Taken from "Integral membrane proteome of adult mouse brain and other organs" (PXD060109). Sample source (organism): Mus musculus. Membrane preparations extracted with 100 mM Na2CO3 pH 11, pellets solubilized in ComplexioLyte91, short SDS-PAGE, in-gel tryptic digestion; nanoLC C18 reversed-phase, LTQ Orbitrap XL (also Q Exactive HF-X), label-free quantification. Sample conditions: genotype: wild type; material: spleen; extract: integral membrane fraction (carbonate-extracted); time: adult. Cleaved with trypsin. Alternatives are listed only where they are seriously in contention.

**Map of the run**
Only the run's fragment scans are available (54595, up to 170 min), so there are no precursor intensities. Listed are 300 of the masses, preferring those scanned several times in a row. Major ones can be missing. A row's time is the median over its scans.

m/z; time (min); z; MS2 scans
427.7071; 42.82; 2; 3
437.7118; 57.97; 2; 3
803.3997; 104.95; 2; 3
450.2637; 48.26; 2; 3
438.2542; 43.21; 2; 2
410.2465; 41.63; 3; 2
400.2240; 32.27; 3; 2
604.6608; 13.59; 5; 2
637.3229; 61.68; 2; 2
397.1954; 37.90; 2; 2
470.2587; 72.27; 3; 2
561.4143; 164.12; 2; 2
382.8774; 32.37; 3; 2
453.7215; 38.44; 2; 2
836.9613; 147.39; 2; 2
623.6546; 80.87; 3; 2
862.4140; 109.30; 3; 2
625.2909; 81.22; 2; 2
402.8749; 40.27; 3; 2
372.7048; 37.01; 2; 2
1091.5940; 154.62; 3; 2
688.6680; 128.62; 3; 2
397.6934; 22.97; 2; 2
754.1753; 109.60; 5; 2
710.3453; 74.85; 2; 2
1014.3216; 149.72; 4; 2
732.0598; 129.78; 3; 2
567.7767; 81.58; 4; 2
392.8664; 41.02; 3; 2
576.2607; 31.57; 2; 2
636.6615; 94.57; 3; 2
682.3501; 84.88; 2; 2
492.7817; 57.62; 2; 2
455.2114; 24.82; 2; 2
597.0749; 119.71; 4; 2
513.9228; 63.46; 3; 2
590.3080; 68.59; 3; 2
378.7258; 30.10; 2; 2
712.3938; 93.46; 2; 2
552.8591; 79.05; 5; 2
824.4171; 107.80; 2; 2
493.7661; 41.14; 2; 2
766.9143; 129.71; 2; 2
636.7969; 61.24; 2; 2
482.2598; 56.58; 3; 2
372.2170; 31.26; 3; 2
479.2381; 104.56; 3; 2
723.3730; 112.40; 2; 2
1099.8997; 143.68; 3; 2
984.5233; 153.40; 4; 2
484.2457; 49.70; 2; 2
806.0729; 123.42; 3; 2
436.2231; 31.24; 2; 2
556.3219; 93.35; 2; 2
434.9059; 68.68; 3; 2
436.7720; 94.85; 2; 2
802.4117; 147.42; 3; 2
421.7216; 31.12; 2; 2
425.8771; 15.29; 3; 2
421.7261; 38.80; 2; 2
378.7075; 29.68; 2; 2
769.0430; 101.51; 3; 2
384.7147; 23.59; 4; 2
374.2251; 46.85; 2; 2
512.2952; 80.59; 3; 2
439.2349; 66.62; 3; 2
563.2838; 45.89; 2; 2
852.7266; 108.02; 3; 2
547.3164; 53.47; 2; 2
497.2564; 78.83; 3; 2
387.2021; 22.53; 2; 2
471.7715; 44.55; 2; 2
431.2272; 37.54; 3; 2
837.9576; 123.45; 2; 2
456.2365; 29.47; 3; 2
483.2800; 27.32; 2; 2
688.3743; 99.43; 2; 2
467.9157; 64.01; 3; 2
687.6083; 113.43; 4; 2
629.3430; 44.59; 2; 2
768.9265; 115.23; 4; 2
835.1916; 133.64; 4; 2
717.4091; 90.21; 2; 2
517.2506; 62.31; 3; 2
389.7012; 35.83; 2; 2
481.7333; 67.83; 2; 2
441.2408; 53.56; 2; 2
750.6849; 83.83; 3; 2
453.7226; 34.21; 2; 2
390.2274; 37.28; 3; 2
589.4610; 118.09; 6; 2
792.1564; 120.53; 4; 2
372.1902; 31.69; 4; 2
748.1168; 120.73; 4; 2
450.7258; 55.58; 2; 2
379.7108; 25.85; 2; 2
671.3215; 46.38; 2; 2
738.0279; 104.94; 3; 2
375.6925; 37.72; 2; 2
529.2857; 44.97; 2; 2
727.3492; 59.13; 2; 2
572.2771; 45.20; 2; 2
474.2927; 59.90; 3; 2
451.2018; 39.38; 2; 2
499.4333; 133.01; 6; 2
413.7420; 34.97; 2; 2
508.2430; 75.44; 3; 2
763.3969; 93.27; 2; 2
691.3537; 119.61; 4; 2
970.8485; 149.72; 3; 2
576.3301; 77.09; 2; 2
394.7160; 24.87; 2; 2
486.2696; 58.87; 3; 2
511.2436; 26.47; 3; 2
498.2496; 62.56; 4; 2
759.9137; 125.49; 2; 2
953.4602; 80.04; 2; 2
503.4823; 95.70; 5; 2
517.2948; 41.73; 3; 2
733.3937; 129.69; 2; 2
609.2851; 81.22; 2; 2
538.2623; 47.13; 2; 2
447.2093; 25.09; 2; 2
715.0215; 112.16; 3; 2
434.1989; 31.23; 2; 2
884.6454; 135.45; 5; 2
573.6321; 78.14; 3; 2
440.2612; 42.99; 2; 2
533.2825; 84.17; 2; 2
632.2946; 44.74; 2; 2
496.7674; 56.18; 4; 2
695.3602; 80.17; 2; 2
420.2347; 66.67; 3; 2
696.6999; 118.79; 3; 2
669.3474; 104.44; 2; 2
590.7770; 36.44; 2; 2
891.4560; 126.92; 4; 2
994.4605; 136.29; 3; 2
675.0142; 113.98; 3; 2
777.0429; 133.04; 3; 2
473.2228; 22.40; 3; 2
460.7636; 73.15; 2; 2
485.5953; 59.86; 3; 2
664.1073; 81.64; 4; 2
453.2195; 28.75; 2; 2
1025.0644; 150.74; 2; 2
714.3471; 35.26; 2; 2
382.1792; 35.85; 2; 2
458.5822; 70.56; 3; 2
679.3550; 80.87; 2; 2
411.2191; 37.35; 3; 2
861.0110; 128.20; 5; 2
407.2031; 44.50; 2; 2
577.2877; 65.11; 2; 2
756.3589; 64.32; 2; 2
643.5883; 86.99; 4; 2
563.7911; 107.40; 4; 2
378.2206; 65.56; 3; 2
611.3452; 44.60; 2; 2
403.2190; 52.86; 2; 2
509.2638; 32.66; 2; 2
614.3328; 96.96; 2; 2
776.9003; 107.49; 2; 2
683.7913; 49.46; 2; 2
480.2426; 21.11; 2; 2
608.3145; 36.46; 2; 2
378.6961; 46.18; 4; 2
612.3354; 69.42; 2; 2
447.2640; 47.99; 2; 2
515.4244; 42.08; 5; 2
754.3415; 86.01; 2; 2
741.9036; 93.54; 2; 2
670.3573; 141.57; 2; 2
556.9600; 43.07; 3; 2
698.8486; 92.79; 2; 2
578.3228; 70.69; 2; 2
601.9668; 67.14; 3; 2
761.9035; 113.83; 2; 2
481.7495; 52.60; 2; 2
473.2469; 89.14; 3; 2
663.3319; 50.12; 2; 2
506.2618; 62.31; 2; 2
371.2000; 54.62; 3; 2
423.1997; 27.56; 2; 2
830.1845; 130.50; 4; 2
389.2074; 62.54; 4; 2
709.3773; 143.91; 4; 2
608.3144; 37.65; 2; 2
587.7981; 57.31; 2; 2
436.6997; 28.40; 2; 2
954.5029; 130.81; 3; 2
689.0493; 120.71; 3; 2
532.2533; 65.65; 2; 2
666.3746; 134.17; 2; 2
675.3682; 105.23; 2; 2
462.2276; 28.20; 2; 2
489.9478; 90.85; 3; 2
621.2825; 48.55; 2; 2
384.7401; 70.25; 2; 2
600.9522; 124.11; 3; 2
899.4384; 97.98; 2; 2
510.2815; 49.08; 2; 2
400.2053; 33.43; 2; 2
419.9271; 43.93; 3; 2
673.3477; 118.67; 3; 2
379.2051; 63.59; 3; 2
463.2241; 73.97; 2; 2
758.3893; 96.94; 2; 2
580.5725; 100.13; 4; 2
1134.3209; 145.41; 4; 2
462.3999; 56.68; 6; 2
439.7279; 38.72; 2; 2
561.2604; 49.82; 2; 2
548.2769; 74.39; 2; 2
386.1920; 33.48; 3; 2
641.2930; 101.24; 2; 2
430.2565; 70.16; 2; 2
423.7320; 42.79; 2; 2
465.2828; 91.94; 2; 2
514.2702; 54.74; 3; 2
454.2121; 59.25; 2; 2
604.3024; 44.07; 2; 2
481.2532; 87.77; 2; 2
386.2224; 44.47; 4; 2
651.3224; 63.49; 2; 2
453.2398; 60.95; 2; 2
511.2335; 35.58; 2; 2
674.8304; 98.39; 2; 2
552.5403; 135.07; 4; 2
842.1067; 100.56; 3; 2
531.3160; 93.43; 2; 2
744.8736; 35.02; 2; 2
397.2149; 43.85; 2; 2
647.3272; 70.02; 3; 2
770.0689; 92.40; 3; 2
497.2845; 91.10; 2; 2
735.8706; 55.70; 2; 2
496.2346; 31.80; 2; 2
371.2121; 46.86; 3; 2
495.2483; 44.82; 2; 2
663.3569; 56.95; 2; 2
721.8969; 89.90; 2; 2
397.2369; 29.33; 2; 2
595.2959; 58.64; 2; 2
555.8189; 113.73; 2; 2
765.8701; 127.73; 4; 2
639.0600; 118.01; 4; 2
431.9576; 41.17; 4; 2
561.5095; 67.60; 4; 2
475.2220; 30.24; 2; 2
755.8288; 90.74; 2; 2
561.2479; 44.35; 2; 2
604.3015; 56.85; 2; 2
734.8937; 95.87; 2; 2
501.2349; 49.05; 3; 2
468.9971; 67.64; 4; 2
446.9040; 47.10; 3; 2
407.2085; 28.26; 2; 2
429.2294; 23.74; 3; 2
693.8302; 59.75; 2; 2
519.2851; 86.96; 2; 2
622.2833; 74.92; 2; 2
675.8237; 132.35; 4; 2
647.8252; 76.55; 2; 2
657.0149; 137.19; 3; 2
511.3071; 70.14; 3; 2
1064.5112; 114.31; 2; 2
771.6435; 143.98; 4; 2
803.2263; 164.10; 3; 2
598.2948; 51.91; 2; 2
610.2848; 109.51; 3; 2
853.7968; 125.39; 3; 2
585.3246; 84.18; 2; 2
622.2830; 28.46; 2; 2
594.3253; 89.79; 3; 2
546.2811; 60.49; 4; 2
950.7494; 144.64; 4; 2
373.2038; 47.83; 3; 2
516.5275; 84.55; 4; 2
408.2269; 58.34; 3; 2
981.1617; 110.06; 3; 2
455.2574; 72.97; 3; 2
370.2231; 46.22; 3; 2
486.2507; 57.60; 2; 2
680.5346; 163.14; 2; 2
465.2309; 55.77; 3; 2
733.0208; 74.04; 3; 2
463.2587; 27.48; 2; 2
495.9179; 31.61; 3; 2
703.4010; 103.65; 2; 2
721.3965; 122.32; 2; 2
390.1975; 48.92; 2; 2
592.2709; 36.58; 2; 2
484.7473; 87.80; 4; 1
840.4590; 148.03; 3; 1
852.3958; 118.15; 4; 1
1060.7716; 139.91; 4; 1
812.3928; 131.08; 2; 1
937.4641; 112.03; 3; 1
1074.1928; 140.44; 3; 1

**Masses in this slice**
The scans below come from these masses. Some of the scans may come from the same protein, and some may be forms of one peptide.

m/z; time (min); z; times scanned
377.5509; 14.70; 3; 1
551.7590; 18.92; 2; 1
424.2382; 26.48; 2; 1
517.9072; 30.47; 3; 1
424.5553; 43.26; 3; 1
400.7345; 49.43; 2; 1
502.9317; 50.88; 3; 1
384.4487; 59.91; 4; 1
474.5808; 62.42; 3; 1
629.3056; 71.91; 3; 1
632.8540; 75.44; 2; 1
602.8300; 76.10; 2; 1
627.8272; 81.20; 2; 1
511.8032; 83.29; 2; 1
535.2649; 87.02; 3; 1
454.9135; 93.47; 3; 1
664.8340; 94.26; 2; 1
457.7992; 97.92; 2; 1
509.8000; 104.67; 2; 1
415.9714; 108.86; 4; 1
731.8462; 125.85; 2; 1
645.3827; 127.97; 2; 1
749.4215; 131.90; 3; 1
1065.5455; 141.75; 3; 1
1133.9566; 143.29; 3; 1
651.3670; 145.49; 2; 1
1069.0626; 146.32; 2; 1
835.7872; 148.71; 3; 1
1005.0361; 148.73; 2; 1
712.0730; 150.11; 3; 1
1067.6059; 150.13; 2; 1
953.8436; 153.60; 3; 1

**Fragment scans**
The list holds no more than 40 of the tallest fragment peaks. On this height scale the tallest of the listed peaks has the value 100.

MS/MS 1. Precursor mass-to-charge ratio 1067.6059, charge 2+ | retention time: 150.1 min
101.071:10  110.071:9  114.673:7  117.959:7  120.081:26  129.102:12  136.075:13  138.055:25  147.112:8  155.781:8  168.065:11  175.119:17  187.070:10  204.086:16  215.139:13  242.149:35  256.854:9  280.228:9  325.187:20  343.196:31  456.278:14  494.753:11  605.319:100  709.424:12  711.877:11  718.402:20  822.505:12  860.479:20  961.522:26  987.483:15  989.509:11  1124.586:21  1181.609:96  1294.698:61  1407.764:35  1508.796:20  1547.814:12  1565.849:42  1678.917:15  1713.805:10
Interpretation: LQTLLGTLLGYTAAIPFWR
Probability correct: 99%
Fragment annotation:
175.119 y1
605.319 y4
718.402 y5
860.479 y7
961.522 y8
1124.586 y9
1181.609 y10
1294.698 y11
1407.764 y12
1565.849 y14
1678.917 y15
242.149 b2
343.196 b3
456.278 b4
1547.814 y14-18
325.187 b3-18
709.424 b7-18
822.505 b8-18
215.139 int TL
101.071 Imm-Q
120.081 Imm-F
136.075 Imm-Y

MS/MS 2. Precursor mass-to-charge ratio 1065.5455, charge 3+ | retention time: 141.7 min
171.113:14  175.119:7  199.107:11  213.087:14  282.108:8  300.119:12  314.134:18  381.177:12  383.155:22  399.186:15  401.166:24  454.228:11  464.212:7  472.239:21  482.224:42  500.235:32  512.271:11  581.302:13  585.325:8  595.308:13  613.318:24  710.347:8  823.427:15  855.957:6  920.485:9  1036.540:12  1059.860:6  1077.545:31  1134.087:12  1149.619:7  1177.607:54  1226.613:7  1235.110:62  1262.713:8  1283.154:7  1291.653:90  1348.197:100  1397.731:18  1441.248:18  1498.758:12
Interpretation: TPDSVIIDSLGQEERYELLNVLEFTSAR
Probability correct: 99%
Fragment annotation:
175.119 y1
581.302 y5
710.347 y6
823.427 y7
1036.540 y9
1149.619 y10
1262.713 y11
855.957 y14(2+)
920.485 y15(2+)
1077.545 y18(2+)
1134.087 y19(2+)
1177.607 y20(2+)
1235.110 y21(2+)
1291.653 y22(2+)
1348.197 y23(2+)
1397.731 y24(2+)
1441.248 y25(2+)
1498.758 y26(2+)
199.107 b2
314.134 b3
401.166 b4
500.235 b5
613.318 b6
1226.613 b12
1283.154 y22-17(2+)
383.155 b4-18
482.224 b5-18
595.308 b6-18
171.113 a2
472.239 a5
585.325 a6
1059.860 precursor-17(3+)
213.087 int PD
282.108 int PDS-18
300.119 int PDS
399.186 int PDSV
512.271 int PDSVI

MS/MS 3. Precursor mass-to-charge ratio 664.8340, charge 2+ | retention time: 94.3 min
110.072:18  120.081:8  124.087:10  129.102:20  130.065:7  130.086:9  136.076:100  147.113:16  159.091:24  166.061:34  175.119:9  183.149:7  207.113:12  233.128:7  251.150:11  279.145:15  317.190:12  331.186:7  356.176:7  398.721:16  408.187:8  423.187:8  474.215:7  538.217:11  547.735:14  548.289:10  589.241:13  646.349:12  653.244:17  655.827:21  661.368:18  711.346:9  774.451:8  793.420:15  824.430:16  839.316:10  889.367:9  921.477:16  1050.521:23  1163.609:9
Interpretation: (fo)-HLEQFATEGLR
Probability correct: 85%
Fragment annotation:
175.119 y1
646.349 y6
793.420 y7
921.477 y8
1050.521 y9
1163.609 y10
166.061 b1
279.145 b2
408.187 b3
251.150 a2
655.827 precursor-18(2+)
110.072 Imm-H
120.081 Imm-F

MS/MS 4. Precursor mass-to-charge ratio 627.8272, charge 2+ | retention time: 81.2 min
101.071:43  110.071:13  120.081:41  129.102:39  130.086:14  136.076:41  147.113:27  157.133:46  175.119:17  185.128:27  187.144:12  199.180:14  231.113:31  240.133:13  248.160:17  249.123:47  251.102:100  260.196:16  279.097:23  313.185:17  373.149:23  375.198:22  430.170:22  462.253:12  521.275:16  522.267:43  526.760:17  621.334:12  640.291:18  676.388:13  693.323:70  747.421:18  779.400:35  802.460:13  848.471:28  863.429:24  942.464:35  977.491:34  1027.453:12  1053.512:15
Interpretation: ALQYGTVFGNGK
Probability correct: 99%
Fragment annotation:
147.113 y1
375.198 y4
522.267 y5
621.334 y6
779.400 y8
942.464 y9
185.128 b2
313.185 b3
129.102 y1-18
130.086 y1-17
1053.512 y10-17
526.760 y10-18(2+)
863.429 b8-17
157.133 a2
101.071 Imm-Q
120.081 Imm-F
136.076 Imm-Y

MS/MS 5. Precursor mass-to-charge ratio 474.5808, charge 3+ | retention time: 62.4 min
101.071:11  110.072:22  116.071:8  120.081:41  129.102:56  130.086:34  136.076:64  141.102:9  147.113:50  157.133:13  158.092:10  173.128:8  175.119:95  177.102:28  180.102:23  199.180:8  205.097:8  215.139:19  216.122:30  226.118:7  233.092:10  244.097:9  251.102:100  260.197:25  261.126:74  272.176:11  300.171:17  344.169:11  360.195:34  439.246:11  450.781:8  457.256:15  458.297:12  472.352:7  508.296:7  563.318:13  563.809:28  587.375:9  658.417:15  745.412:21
Interpretation: DYQDNKADVILK
Probability correct: 99%
Fragment annotation:
147.113 y1
260.197 y2
472.352 y4
587.375 y5
658.417 y6
450.781 y8(2+)
508.296 y9(2+)
129.102 y1-18
130.086 y1-17
563.318 y10-18(2+)
563.809 y10-17(2+)
251.102 a2
101.071 Imm-Q
136.076 Imm-Y

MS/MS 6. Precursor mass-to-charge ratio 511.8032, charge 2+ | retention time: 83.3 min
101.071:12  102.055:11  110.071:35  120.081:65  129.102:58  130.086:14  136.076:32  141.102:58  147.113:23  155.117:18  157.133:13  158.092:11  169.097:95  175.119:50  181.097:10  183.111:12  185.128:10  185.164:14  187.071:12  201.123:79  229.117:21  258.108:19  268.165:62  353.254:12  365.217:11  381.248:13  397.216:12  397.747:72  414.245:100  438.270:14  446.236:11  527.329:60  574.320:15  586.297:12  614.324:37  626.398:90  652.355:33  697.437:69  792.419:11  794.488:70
Interpretation: DIPAVLPAAR
Probability correct: 99%
Fragment annotation:
175.119 y1
414.245 y4
527.329 y5
626.398 y6
697.437 y7
794.488 y8
397.747 y8(2+)
229.117 b2
158.092 y1-17
201.123 a2
141.102 int PA-28
169.097 int PA
268.165 int PAV
381.248 int IPAV

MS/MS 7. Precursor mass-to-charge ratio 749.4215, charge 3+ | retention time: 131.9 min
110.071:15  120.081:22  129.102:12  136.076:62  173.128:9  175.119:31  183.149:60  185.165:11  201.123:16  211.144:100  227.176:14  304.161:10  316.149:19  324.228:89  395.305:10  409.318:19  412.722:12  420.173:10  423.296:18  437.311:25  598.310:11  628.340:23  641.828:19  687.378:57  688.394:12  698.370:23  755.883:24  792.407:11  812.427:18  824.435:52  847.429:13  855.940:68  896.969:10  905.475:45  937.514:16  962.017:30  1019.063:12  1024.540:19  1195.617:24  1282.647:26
Interpretation: LPLLVSLDLSGNSLHGNLVER
Probability correct: 99%
Fragment annotation:
175.119 y1
304.161 y2
687.378 y6
824.435 y7
412.722 y7(2+)
937.514 y8
1195.617 y11
598.310 y11(2+)
1282.647 y12
641.828 y12(2+)
698.370 y13(2+)
755.883 y14(2+)
812.427 y15(2+)
855.940 y16(2+)
905.475 y17(2+)
962.017 y18(2+)
211.144 b2
324.228 b3
437.311 b4
847.429 y16-17(2+)
896.969 y17-17(2+)
183.149 a2
409.318 a4
173.128 int SL-28
201.123 int SL
227.176 int LL
316.149 int SLD
423.296 int PLLV
110.071 Imm-H

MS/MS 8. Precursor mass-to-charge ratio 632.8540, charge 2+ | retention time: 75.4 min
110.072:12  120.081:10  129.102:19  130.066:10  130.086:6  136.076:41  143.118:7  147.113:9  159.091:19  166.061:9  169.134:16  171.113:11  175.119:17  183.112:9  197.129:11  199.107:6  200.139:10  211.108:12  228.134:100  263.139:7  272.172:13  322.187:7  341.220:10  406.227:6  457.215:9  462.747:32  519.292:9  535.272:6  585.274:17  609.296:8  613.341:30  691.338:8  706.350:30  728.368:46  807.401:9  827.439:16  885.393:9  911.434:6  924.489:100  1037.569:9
Interpretation: NIIHVVGGNDVK
Probability correct: 40%
Fragment annotation:
147.113 y1
924.489 y9
462.747 y9(2+)
1037.569 y10
519.292 y10(2+)
228.134 b2
341.220 b3
129.102 y1-18
130.086 y1-17
211.108 b2-17
200.139 a2
110.072 Imm-H
Likely interfering peptide: NRADQWNVNYVETSAK, charge 3, m/z 632.31; its peaks: y4 406.227, b4 457.215, y5 535.272, b5 585.274, b7 885.393

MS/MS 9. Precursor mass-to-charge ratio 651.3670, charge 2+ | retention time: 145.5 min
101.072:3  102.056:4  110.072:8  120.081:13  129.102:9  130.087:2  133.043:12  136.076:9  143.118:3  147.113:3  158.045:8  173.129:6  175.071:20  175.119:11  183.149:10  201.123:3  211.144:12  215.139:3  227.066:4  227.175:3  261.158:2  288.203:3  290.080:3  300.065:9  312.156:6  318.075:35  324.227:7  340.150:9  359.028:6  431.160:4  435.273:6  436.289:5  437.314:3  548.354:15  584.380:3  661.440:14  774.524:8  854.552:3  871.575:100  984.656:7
Interpretation: (fo)-EC(cam)LPLIIFLR
Probability correct: 90%
Fragment annotation:
175.119 y1
288.203 y2
435.273 y3
548.354 y4
661.440 y5
774.524 y6
871.575 y7
436.289 y7(2+)
984.656 y8
158.045 b1
318.075 b2
431.160 b3
854.552 y7-17
300.065 b2-18
290.080 a2
183.149 int LP-28
211.144 int LP
227.175 int LI
261.158 int IF
324.227 int LPL
437.314 int LPLI
584.380 int PLIIF
102.056 Imm-E
120.081 Imm-F
133.043 Imm-C(cam)

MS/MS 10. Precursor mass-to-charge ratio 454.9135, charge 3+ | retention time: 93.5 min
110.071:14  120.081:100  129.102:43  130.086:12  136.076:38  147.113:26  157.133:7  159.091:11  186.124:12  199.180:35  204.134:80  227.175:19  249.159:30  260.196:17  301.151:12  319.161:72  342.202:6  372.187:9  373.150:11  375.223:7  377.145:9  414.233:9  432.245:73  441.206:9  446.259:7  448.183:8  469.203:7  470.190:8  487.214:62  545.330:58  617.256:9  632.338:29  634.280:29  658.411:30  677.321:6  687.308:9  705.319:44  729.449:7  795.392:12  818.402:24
Interpretation: KENDFALIIDGK
Probability correct: 99%
Fragment annotation:
147.113 y1
204.134 y2
319.161 y3
432.245 y4
545.330 y5
658.411 y6
729.449 y7
372.187 b3
487.214 b4
634.280 b5
705.319 b6
818.402 b7
129.102 y1-18
130.086 y1-17
186.124 y2-18
301.151 y3-18
414.233 y4-18
469.203 b4-18
470.190 b4-17
617.256 b5-17
687.308 b6-18
677.321 a6
199.180 int LI-28
227.175 int LI
342.202 int IID
377.145 int NDF
448.183 int NDFA
120.081 Imm-F

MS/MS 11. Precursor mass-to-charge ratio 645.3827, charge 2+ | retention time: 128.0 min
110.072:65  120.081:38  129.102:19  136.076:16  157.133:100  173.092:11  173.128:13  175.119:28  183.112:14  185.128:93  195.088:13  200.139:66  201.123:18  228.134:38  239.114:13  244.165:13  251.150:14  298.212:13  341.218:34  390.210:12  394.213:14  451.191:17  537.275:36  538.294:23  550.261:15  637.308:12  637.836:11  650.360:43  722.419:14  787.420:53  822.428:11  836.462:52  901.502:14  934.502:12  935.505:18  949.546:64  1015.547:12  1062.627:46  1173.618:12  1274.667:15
Interpretation: NLLLNALYTVR
Probability correct: 99%
Fragment annotation:
175.119 y1
538.294 y4
722.419 y6
836.462 y7
949.546 y8
1062.627 y9
228.134 b2
341.218 b3
200.139 a2
136.076 Imm-Y
Likely interfering peptide: LALSPDTHVLALATGTNIHLFNTR, charge 4, m/z 644.61; its peaks: b2 185.128, b3 298.212, y3 390.210, y4 537.275, y5 650.360, y6 787.420, b9 934.502

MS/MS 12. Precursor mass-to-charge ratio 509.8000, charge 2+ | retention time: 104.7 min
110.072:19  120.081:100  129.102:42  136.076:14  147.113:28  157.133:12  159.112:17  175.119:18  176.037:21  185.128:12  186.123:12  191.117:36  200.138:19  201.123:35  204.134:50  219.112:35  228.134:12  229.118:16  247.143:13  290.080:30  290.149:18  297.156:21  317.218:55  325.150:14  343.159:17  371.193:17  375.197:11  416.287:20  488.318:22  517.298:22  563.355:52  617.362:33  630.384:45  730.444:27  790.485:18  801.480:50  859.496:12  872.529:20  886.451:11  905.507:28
Interpretation: (fo)-LSNIFVIGK
Probability correct: 50%
Other candidates: LS(fo)NIFVIGK - 40%
Positional isomers that this scan does not fully resolve.
Fragment annotation (top candidate):
147.113 y1
204.134 y2
317.218 y3
416.287 y4
563.355 y5
790.485 y7
229.118 b2
343.159 b3
129.102 y1-18
186.123 y2-18
859.496 y8-18
325.150 b3-18
201.123 a2
120.081 Imm-F

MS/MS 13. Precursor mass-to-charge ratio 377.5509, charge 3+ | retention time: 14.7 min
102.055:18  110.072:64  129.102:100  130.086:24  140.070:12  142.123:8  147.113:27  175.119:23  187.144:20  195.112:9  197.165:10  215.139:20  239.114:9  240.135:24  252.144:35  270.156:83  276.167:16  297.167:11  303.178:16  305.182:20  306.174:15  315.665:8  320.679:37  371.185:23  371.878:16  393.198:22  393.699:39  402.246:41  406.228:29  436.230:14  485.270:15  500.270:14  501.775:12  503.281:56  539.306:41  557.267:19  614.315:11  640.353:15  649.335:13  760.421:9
Interpretation: KLEKEPTGTK
Probability correct: 99%
Fragment annotation:
147.113 y1
305.182 y3
406.228 y4
503.281 y5
252.144 y5(2+)
760.421 y7
501.775 y9(2+)
129.102 y1-18
130.086 y1-17
485.270 y5-18
614.315 y6-18
436.230 y8-18(2+)
306.174 b5-17(2+)
371.878 precursor-17(3+)
500.270 int LEKE
102.055 Imm-E

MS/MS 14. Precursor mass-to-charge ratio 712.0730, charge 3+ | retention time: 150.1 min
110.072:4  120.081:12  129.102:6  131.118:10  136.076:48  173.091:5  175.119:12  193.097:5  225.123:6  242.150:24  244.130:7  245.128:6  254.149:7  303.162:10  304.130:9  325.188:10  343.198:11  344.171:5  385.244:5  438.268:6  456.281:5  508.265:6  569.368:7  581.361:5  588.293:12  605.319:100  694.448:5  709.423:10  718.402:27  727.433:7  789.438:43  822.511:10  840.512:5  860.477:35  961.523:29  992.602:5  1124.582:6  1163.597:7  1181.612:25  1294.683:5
Same neutral mass as scan 1, at another charge and at about the same time. Shared peaks include scan 1's y1, y4, y5, y7, y8, y9, y10 and y11.
Interpretation: LQTLLGTLLGYTAAIPFWR
Probability correct: 99%
Fragment annotation:
175.119 y1
508.265 y3
605.319 y4
303.162 y4(2+)
718.402 y5
789.438 y6
860.477 y7
961.523 y8
1124.582 y9
1181.612 y10
1294.683 y11
242.150 b2
343.198 b3
456.281 b4
569.368 b5
727.433 b7
840.512 b8
344.171 y2-17
588.293 y4-17
1163.597 y10-18
225.123 b2-17
325.188 b3-18
438.268 b4-18
709.423 b7-18
822.511 b8-18
992.602 b10-18
173.091 int TA
244.130 int TAA
245.128 int PF
385.244 int TLLG
120.081 Imm-F
136.076 Imm-Y

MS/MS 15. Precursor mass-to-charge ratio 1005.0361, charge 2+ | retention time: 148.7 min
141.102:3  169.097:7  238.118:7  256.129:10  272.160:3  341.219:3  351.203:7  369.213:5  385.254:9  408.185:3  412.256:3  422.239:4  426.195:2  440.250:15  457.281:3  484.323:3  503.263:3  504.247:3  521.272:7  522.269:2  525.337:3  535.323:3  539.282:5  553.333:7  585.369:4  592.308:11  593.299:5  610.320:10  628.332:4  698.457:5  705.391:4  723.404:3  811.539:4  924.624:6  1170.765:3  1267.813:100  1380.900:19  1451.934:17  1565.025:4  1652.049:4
Interpretation: unassigned
A peptide near this m/z would explain some peaks: STPASLALPFVLILTVPLR, charge 2, m/z 1004.61; its peaks: y3 385.254, y4 484.323, y5 585.369, b7 628.332, y6 698.457, y7 811.539, y8 924.624, y10 1170.765, y11 1267.813, y12 1380.900, y13 1451.934, y14 1565.025, y15 1652.049

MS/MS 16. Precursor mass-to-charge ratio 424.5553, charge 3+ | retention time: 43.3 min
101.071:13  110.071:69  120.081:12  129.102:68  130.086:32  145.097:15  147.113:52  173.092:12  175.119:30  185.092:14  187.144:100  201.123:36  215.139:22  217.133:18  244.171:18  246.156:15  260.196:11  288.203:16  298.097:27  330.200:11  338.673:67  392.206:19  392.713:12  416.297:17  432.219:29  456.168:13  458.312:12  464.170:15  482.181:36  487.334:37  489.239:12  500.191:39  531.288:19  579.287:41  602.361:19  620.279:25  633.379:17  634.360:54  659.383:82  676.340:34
Interpretation: HC(cam)TTLGDALRK
Probability correct: 99%
Fragment annotation:
147.113 y1
416.297 y3
487.334 y4
244.171 y4(2+)
602.361 y5
659.383 y6
298.097 b2
500.191 b4
129.102 y1-18
130.086 y1-17
482.181 b4-18
110.071 Imm-H

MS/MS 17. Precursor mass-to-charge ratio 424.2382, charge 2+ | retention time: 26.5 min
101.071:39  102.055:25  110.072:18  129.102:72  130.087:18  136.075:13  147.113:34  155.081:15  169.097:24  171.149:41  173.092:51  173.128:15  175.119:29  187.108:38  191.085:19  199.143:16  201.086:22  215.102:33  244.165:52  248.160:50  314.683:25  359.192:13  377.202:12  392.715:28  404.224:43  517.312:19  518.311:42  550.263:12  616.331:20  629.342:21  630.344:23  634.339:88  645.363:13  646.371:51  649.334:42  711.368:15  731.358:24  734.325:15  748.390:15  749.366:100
Interpretation: TTC(pam)KVPK
Probability correct: 30%
Fragment annotation:
147.113 y1
244.165 y2
645.363 y5
129.102 y1-18
130.087 y1-17
314.683 y5-17(2+)

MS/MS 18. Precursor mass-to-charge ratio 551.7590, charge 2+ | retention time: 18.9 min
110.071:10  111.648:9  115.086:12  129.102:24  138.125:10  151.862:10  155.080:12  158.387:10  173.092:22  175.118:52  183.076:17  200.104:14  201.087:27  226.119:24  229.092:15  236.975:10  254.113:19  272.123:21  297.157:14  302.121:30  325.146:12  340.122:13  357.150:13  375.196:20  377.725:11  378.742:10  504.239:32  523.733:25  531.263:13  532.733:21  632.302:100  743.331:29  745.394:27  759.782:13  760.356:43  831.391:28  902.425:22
Interpretation: EAAAQQEAER
Probability correct: 99%
Fragment annotation:
175.118 y1
375.196 y3
504.239 y4
632.302 y5
760.356 y6
831.391 y7
902.425 y8
201.087 b2
272.123 b3
743.331 y6-17
183.076 b2-18
254.113 b3-18
325.146 b4-18
173.092 a2
200.104 int AQ

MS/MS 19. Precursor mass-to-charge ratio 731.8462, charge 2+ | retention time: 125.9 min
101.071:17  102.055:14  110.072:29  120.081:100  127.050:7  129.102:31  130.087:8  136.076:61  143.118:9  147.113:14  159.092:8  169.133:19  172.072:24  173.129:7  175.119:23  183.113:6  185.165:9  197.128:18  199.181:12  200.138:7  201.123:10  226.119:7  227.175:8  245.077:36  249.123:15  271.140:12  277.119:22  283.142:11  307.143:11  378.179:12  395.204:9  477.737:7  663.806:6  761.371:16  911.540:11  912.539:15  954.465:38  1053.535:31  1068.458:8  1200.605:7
Interpretation: GLSHPFSIDVFED
Probability correct: 70%
Fragment annotation:
395.204 b4
954.465 b9
477.737 b9(2+)
1053.535 b10
1200.605 b11
245.077 y2-18
143.118 a2
102.055 Imm-E
110.072 Imm-H
120.081 Imm-F

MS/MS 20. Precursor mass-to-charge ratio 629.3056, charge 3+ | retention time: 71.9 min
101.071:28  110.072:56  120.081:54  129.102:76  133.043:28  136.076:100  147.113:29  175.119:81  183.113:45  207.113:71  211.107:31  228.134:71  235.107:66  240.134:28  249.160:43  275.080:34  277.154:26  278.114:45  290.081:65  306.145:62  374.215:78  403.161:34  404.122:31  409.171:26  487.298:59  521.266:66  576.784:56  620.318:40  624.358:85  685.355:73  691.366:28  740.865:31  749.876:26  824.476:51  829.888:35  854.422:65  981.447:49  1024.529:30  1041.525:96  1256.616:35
Interpretation: INC(cam)ELSQGC(cam)SLHLAQR
Probability correct: 99%
Fragment annotation:
175.119 y1
374.215 y3
487.298 y4
624.358 y5
824.476 y7
1041.525 y9
521.266 y9(2+)
1256.616 y11
685.355 y12(2+)
749.876 y13(2+)
829.888 y14(2+)
228.134 b2
576.784 y10-17(2+)
740.865 y13-18(2+)
211.107 b2-17
275.080 int NC(cam)
290.081 int C(cam)E
403.161 int C(cam)EL
404.122 int NC(cam)E
101.071 Imm-Q
110.072 Imm-H
133.043 Imm-C(cam)

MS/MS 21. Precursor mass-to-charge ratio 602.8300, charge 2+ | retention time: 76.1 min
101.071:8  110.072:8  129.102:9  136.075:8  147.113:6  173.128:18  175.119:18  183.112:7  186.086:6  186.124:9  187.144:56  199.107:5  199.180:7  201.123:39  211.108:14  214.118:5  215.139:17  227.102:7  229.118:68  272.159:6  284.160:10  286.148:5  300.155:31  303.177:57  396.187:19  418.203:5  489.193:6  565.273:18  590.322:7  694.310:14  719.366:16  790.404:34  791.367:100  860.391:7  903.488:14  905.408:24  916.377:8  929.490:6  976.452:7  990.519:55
Interpretation: TLSLAENSLTR
Probability correct: 99%
Fragment annotation:
175.119 y1
590.322 y5
719.366 y6
790.404 y7
903.488 y8
990.519 y9
215.139 b2
929.490 b9
284.160 b3-18
187.144 a2
272.159 int SLA

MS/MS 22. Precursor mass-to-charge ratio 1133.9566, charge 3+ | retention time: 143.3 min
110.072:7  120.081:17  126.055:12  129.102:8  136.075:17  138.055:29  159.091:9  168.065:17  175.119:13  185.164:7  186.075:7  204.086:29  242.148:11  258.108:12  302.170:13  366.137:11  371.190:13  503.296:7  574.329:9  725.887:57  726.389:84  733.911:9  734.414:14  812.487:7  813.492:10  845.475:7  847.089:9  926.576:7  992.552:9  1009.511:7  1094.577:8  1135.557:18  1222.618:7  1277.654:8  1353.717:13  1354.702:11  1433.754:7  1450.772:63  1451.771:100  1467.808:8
Interpretation: VLGSLQTLLLQDNALQELPPYTFASLASLQR
Probability correct: 90%
Fragment annotation:
175.119 y1
503.296 y4
574.329 y5
845.475 y8
992.552 y9
1353.717 y12
1450.772 y13
725.887 y13(2+)
812.487 b8
1433.754 y13-17
185.164 a2
371.190 int LQE
120.081 Imm-F
136.075 Imm-Y
726.389 y13(2+) isotope
1451.771 y13 isotope

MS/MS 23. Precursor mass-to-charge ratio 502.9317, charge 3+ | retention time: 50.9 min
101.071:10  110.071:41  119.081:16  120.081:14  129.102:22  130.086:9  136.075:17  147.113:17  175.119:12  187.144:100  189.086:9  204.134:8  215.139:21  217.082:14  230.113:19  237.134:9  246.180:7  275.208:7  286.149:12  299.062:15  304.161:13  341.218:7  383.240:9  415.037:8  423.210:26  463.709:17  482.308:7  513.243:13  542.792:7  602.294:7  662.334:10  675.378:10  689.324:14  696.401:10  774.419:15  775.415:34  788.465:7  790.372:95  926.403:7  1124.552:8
Interpretation: ERHPGSFDVVHVK
Probability correct: 99%
Fragment annotation:
147.113 y1
246.180 y2
383.240 y3
482.308 y4
696.401 y6
542.792 y10(2+)
286.149 b2
423.210 b3
926.403 b8
463.709 b8(2+)
513.243 b9(2+)
1124.552 b10
129.102 y1-18
130.086 y1-17
110.071 Imm-H
120.081 Imm-F

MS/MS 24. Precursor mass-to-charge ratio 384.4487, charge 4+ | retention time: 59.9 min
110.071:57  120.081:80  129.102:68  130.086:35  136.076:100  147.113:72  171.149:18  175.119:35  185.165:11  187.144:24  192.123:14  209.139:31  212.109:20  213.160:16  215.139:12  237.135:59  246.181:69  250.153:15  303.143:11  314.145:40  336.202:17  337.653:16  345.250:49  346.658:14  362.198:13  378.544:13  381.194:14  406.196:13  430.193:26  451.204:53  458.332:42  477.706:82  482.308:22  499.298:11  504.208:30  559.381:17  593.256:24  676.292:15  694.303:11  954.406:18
Against scan 23, the neutral mass is about 27.99 Da heavier. The peaks in common include that scan's y1, y2 and y4. Shifted by that mass, divided by the ion's charge: scan 23's b2 to 314.145, b3 to 451.204, b8 to 954.406, b8(2+) to 477.706.
Interpretation: (fo)-ERHPGSFDVVHVK
Probability correct: 85%
Fragment annotation:
147.113 y1
246.181 y2
192.123 y3(2+)
482.308 y4
362.198 y10(3+)
314.145 b2
451.204 b3
303.143 b5(2+)
346.658 b6(2+)
954.406 b8
477.706 b8(2+)
129.102 y1-18
130.086 y1-17
337.653 b6-18(2+)
209.139 int VH-28
237.135 int VH
336.202 int VVH
504.208 int PGSFD
110.071 Imm-H
120.081 Imm-F

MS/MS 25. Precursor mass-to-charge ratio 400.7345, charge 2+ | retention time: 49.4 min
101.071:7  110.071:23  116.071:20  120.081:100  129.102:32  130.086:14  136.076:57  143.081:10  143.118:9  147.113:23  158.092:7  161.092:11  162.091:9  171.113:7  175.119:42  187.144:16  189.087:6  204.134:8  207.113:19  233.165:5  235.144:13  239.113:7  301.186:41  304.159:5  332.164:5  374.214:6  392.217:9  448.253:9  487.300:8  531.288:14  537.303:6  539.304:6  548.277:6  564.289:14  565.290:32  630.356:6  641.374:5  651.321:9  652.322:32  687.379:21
Interpretation: IGVIT(fo)NR
Probability correct: 85%
Fragment annotation:
175.119 y1
531.288 y4
630.356 y5
687.379 y6
171.113 b2
158.092 y1-17
143.118 a2
392.217 precursor-17(2+)

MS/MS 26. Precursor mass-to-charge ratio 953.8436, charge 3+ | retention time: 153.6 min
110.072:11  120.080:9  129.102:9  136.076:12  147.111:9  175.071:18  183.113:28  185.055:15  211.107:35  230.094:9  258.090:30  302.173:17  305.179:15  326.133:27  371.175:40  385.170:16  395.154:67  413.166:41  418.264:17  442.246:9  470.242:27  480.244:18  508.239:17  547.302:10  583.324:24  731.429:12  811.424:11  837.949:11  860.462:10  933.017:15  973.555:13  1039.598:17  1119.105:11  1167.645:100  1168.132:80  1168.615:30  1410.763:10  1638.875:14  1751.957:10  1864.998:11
Interpretation: (pyro)-QVDSLPC(cam)LVLLDLSHNVLEALELGTK
Probability correct: 99%
Fragment annotation:
147.111 y1
305.179 y3
418.264 y4
547.302 y5
731.429 y7
860.462 y8
973.555 y9
1410.763 y13
1638.875 y15
1751.957 y16
933.017 y17(2+)
1119.105 y20(2+)
1167.645 y21(2+)
211.107 b2
326.133 b3
413.166 b4
129.102 y1-18
811.424 y15-17(2+)
395.154 b4-18
508.239 b5-18
183.113 a2
385.170 a4
230.094 int PC(cam)-28
258.090 int PC(cam)
371.175 int LPC(cam)
470.242 int PC(cam)LV
583.324 int PC(cam)LVL
110.072 Imm-H

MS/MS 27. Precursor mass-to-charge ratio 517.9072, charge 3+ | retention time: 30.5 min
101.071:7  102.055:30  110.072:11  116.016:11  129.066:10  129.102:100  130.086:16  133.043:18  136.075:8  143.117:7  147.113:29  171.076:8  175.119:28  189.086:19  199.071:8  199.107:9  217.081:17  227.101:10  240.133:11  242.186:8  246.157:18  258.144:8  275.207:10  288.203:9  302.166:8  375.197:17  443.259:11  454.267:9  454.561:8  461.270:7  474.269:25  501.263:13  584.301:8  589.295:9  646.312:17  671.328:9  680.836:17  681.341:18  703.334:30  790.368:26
Interpretation: KISGDTC(cam)SGGDVEAR
Probability correct: 99%
Fragment annotation:
175.119 y1
246.157 y2
375.197 y3
474.269 y4
589.295 y5
646.312 y6
703.334 y7
790.368 y8
242.186 b2
501.263 b5
584.301 b6-18
240.133 int ISG-18
258.144 int ISG
102.055 Imm-E
133.043 Imm-C(cam)

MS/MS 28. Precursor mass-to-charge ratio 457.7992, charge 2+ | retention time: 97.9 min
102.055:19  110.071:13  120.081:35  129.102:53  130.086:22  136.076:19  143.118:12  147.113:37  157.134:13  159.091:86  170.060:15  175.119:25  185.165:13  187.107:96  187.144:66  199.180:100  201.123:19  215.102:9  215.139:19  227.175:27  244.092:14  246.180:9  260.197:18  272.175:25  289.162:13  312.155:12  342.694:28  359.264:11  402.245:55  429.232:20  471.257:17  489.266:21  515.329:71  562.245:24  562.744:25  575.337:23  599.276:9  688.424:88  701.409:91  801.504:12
Interpretation: LIISEVLK
Probability correct: 95%
Fragment annotation:
147.113 y1
260.197 y2
359.264 y3
575.337 y5
688.424 y6
801.504 y7
227.175 b2
129.102 y1-18
130.086 y1-17
199.180 a2
429.232 int ISEV
102.055 Imm-E

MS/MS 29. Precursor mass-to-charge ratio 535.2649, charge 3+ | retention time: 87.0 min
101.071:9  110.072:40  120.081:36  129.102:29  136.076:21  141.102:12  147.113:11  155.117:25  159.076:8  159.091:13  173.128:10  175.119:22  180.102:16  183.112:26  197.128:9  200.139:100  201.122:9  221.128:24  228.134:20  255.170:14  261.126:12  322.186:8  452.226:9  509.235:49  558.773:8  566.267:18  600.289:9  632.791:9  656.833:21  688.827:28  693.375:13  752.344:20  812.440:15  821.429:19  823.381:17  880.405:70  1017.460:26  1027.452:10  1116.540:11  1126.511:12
Interpretation: NLLM(ox)VHGAWNYNR
Probability correct: 99%
Fragment annotation:
175.119 y1
452.226 y3
566.267 y4
752.344 y5
823.381 y6
880.405 y7
1017.460 y8
509.235 y8(2+)
1116.540 y9
558.773 y9(2+)
688.827 y11(2+)
228.134 b2
656.833 y11-64(2+)
200.139 a2
261.126 int LM(ox)
110.072 Imm-H
136.076 Imm-Y
159.091 Imm-W

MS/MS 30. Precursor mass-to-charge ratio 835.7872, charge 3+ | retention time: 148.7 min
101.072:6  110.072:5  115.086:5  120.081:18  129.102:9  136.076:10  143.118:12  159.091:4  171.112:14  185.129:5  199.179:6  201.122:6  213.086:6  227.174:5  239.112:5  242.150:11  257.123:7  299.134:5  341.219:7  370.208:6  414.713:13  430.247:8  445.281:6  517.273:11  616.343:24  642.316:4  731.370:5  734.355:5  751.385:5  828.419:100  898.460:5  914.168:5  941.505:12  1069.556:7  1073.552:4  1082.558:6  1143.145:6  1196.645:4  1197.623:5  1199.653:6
Interpretation: AANSFFLFIALLQQIPDVSPTGR
Probability correct: 99%
Fragment annotation:
430.247 y4
517.273 y5
616.343 y6
731.370 y7
828.419 y8
414.713 y8(2+)
941.505 y9
1069.556 y10
1197.623 y11
257.123 b3
751.385 b7
898.460 b8
1082.558 b10
239.112 b3-18
734.355 b7-17
115.086 a2
185.129 int IA
199.179 int LL-28
213.086 int PD
227.174 int LL
242.150 int LQ
370.208 int LQQ
445.281 int LFIA
101.072 Imm-Q
120.081 Imm-F

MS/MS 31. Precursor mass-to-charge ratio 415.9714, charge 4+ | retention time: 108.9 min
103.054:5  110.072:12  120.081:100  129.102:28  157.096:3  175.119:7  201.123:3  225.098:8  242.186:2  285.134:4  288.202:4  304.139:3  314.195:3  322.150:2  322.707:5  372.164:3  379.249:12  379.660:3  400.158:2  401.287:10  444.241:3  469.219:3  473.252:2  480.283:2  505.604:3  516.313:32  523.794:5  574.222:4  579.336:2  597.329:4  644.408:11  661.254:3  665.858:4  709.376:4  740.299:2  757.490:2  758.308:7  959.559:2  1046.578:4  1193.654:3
Interpretation: no peptide assigned

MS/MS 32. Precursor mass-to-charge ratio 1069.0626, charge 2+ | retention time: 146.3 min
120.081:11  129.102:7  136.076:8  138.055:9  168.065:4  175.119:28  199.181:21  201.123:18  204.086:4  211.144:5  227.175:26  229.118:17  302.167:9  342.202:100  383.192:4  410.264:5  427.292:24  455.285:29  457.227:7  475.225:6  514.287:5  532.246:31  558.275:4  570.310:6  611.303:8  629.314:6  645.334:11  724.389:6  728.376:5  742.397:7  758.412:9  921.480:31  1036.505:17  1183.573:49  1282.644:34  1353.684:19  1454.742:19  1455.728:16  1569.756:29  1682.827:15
Interpretation: LLDIIDTAVFDYLIGNADR
Probability correct: 99%
Fragment annotation:
175.119 y1
475.225 y4
532.246 y5
645.334 y6
758.412 y7
921.480 y8
1036.505 y9
1183.573 y10
1282.644 y11
1353.684 y12
1454.742 y13
1569.756 y14
1682.827 y15
227.175 b2
342.202 b3
455.285 b4
199.181 a2
427.292 a4
201.123 int LD-28
229.118 int LD
457.227 int DIID
120.081 Imm-F
136.076 Imm-Y

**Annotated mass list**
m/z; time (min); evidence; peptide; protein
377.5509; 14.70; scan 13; KLEKEPTGTK; Psip1
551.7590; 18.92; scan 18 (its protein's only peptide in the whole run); EAAAQQEAER; Tbc1d20 (rests on one peptide)
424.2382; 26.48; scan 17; TTC(pam)KVPK (only a guess); Ttn, if the peptide is right
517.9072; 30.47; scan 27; KISGDTC(cam)SGGDVEAR; Sorl1
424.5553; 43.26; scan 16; HC(cam)TTLGDALRK; Atp8a1
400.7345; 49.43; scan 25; IGVIT(fo)NR; Rps4x
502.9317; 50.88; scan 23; ERHPGSFDVVHVK; Rps4x
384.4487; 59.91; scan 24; (fo)-ERHPGSFDVVHVK; Rps4x
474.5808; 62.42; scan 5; DYQDNKADVILK; Eif1ax (or a close relative)
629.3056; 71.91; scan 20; INC(cam)ELSQGC(cam)SLHLAQR; Sorl1
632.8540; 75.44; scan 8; NIIHVVGGNDVK (only a guess); Parp14, if the peptide is right
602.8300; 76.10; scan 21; TLSLAENSLTR; Lrrc32
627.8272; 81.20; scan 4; ALQYGTVFGNGK; Atp8a1
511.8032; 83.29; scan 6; DIPAVLPAAR; Yipf3
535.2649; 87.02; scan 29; NLLM(ox)VHGAWNYNR; Atp8a1
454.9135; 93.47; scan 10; KENDFALIIDGK; Atp8a1
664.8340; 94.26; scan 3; (fo)-HLEQFATEGLR; Atp8a1
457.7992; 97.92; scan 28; LIISEVLK; Parp14
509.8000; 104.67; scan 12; (fo)-LSNIFVIGK (site uncertain); Rps4x
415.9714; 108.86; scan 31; unassigned; -
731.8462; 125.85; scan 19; GLSHPFSIDVFED (uncertain); Lrp1, if the peptide is right
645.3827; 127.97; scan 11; NLLLNALYTVR; Sorl1
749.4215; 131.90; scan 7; LPLLVSLDLSGNSLHGNLVER; Lrrc32
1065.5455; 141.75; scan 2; TPDSVIIDSLGQEERYELLNVLEFTSAR; Atp8a1
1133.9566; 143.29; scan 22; VLGSLQTLLLQDNALQELPPYTFASLASLQR; Lrrc32
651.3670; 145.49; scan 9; (fo)-EC(cam)LPLIIFLR; Rps4x
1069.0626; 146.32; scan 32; LLDIIDTAVFDYLIGNADR; Fam20b
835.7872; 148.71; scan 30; AANSFFLFIALLQQIPDVSPTGR; Atp8a1
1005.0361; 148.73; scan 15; unassigned; -
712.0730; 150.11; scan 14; LQTLLGTLLGYTAAIPFWR; Ttyh3
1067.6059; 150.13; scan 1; LQTLLGTLLGYTAAIPFWR; Ttyh3
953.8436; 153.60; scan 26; (pyro)-QVDSLPC(cam)LVLLDLSHNVLEALELGTK; Lrrc32

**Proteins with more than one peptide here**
- Scans 2, 3, 4, 10, 16, 29 and 30: 7 peptides of Phospholipid-transporting ATPase IA (Atp8a1, P70704). These scans cover residues 76-98, 526-553, 595-605, 726-747, 842-854 and 962-973 of its 1164 residues.
- Scans 7, 21, 22 and 26: 4 peptides of Transforming growth factor beta activator LRRC32 (Lrrc32, G3XA59). These scans cover residues 124-144, 154-164 and 359-415 of its 663 residues.
- Scans 9, 12, 23, 24 and 25: 4 peptides of Small ribosomal subunit protein eS4 (Rps4x, P62702). These scans cover residues 40-49, 192-211 and 222-230 of its 263 residues.
- Scans 11, 20 and 27: 3 peptides of Sortilin-related receptor (Sorl1, O88307). These scans cover residues 465-480, 730-744 and 1712-1722 of its 2215 residues.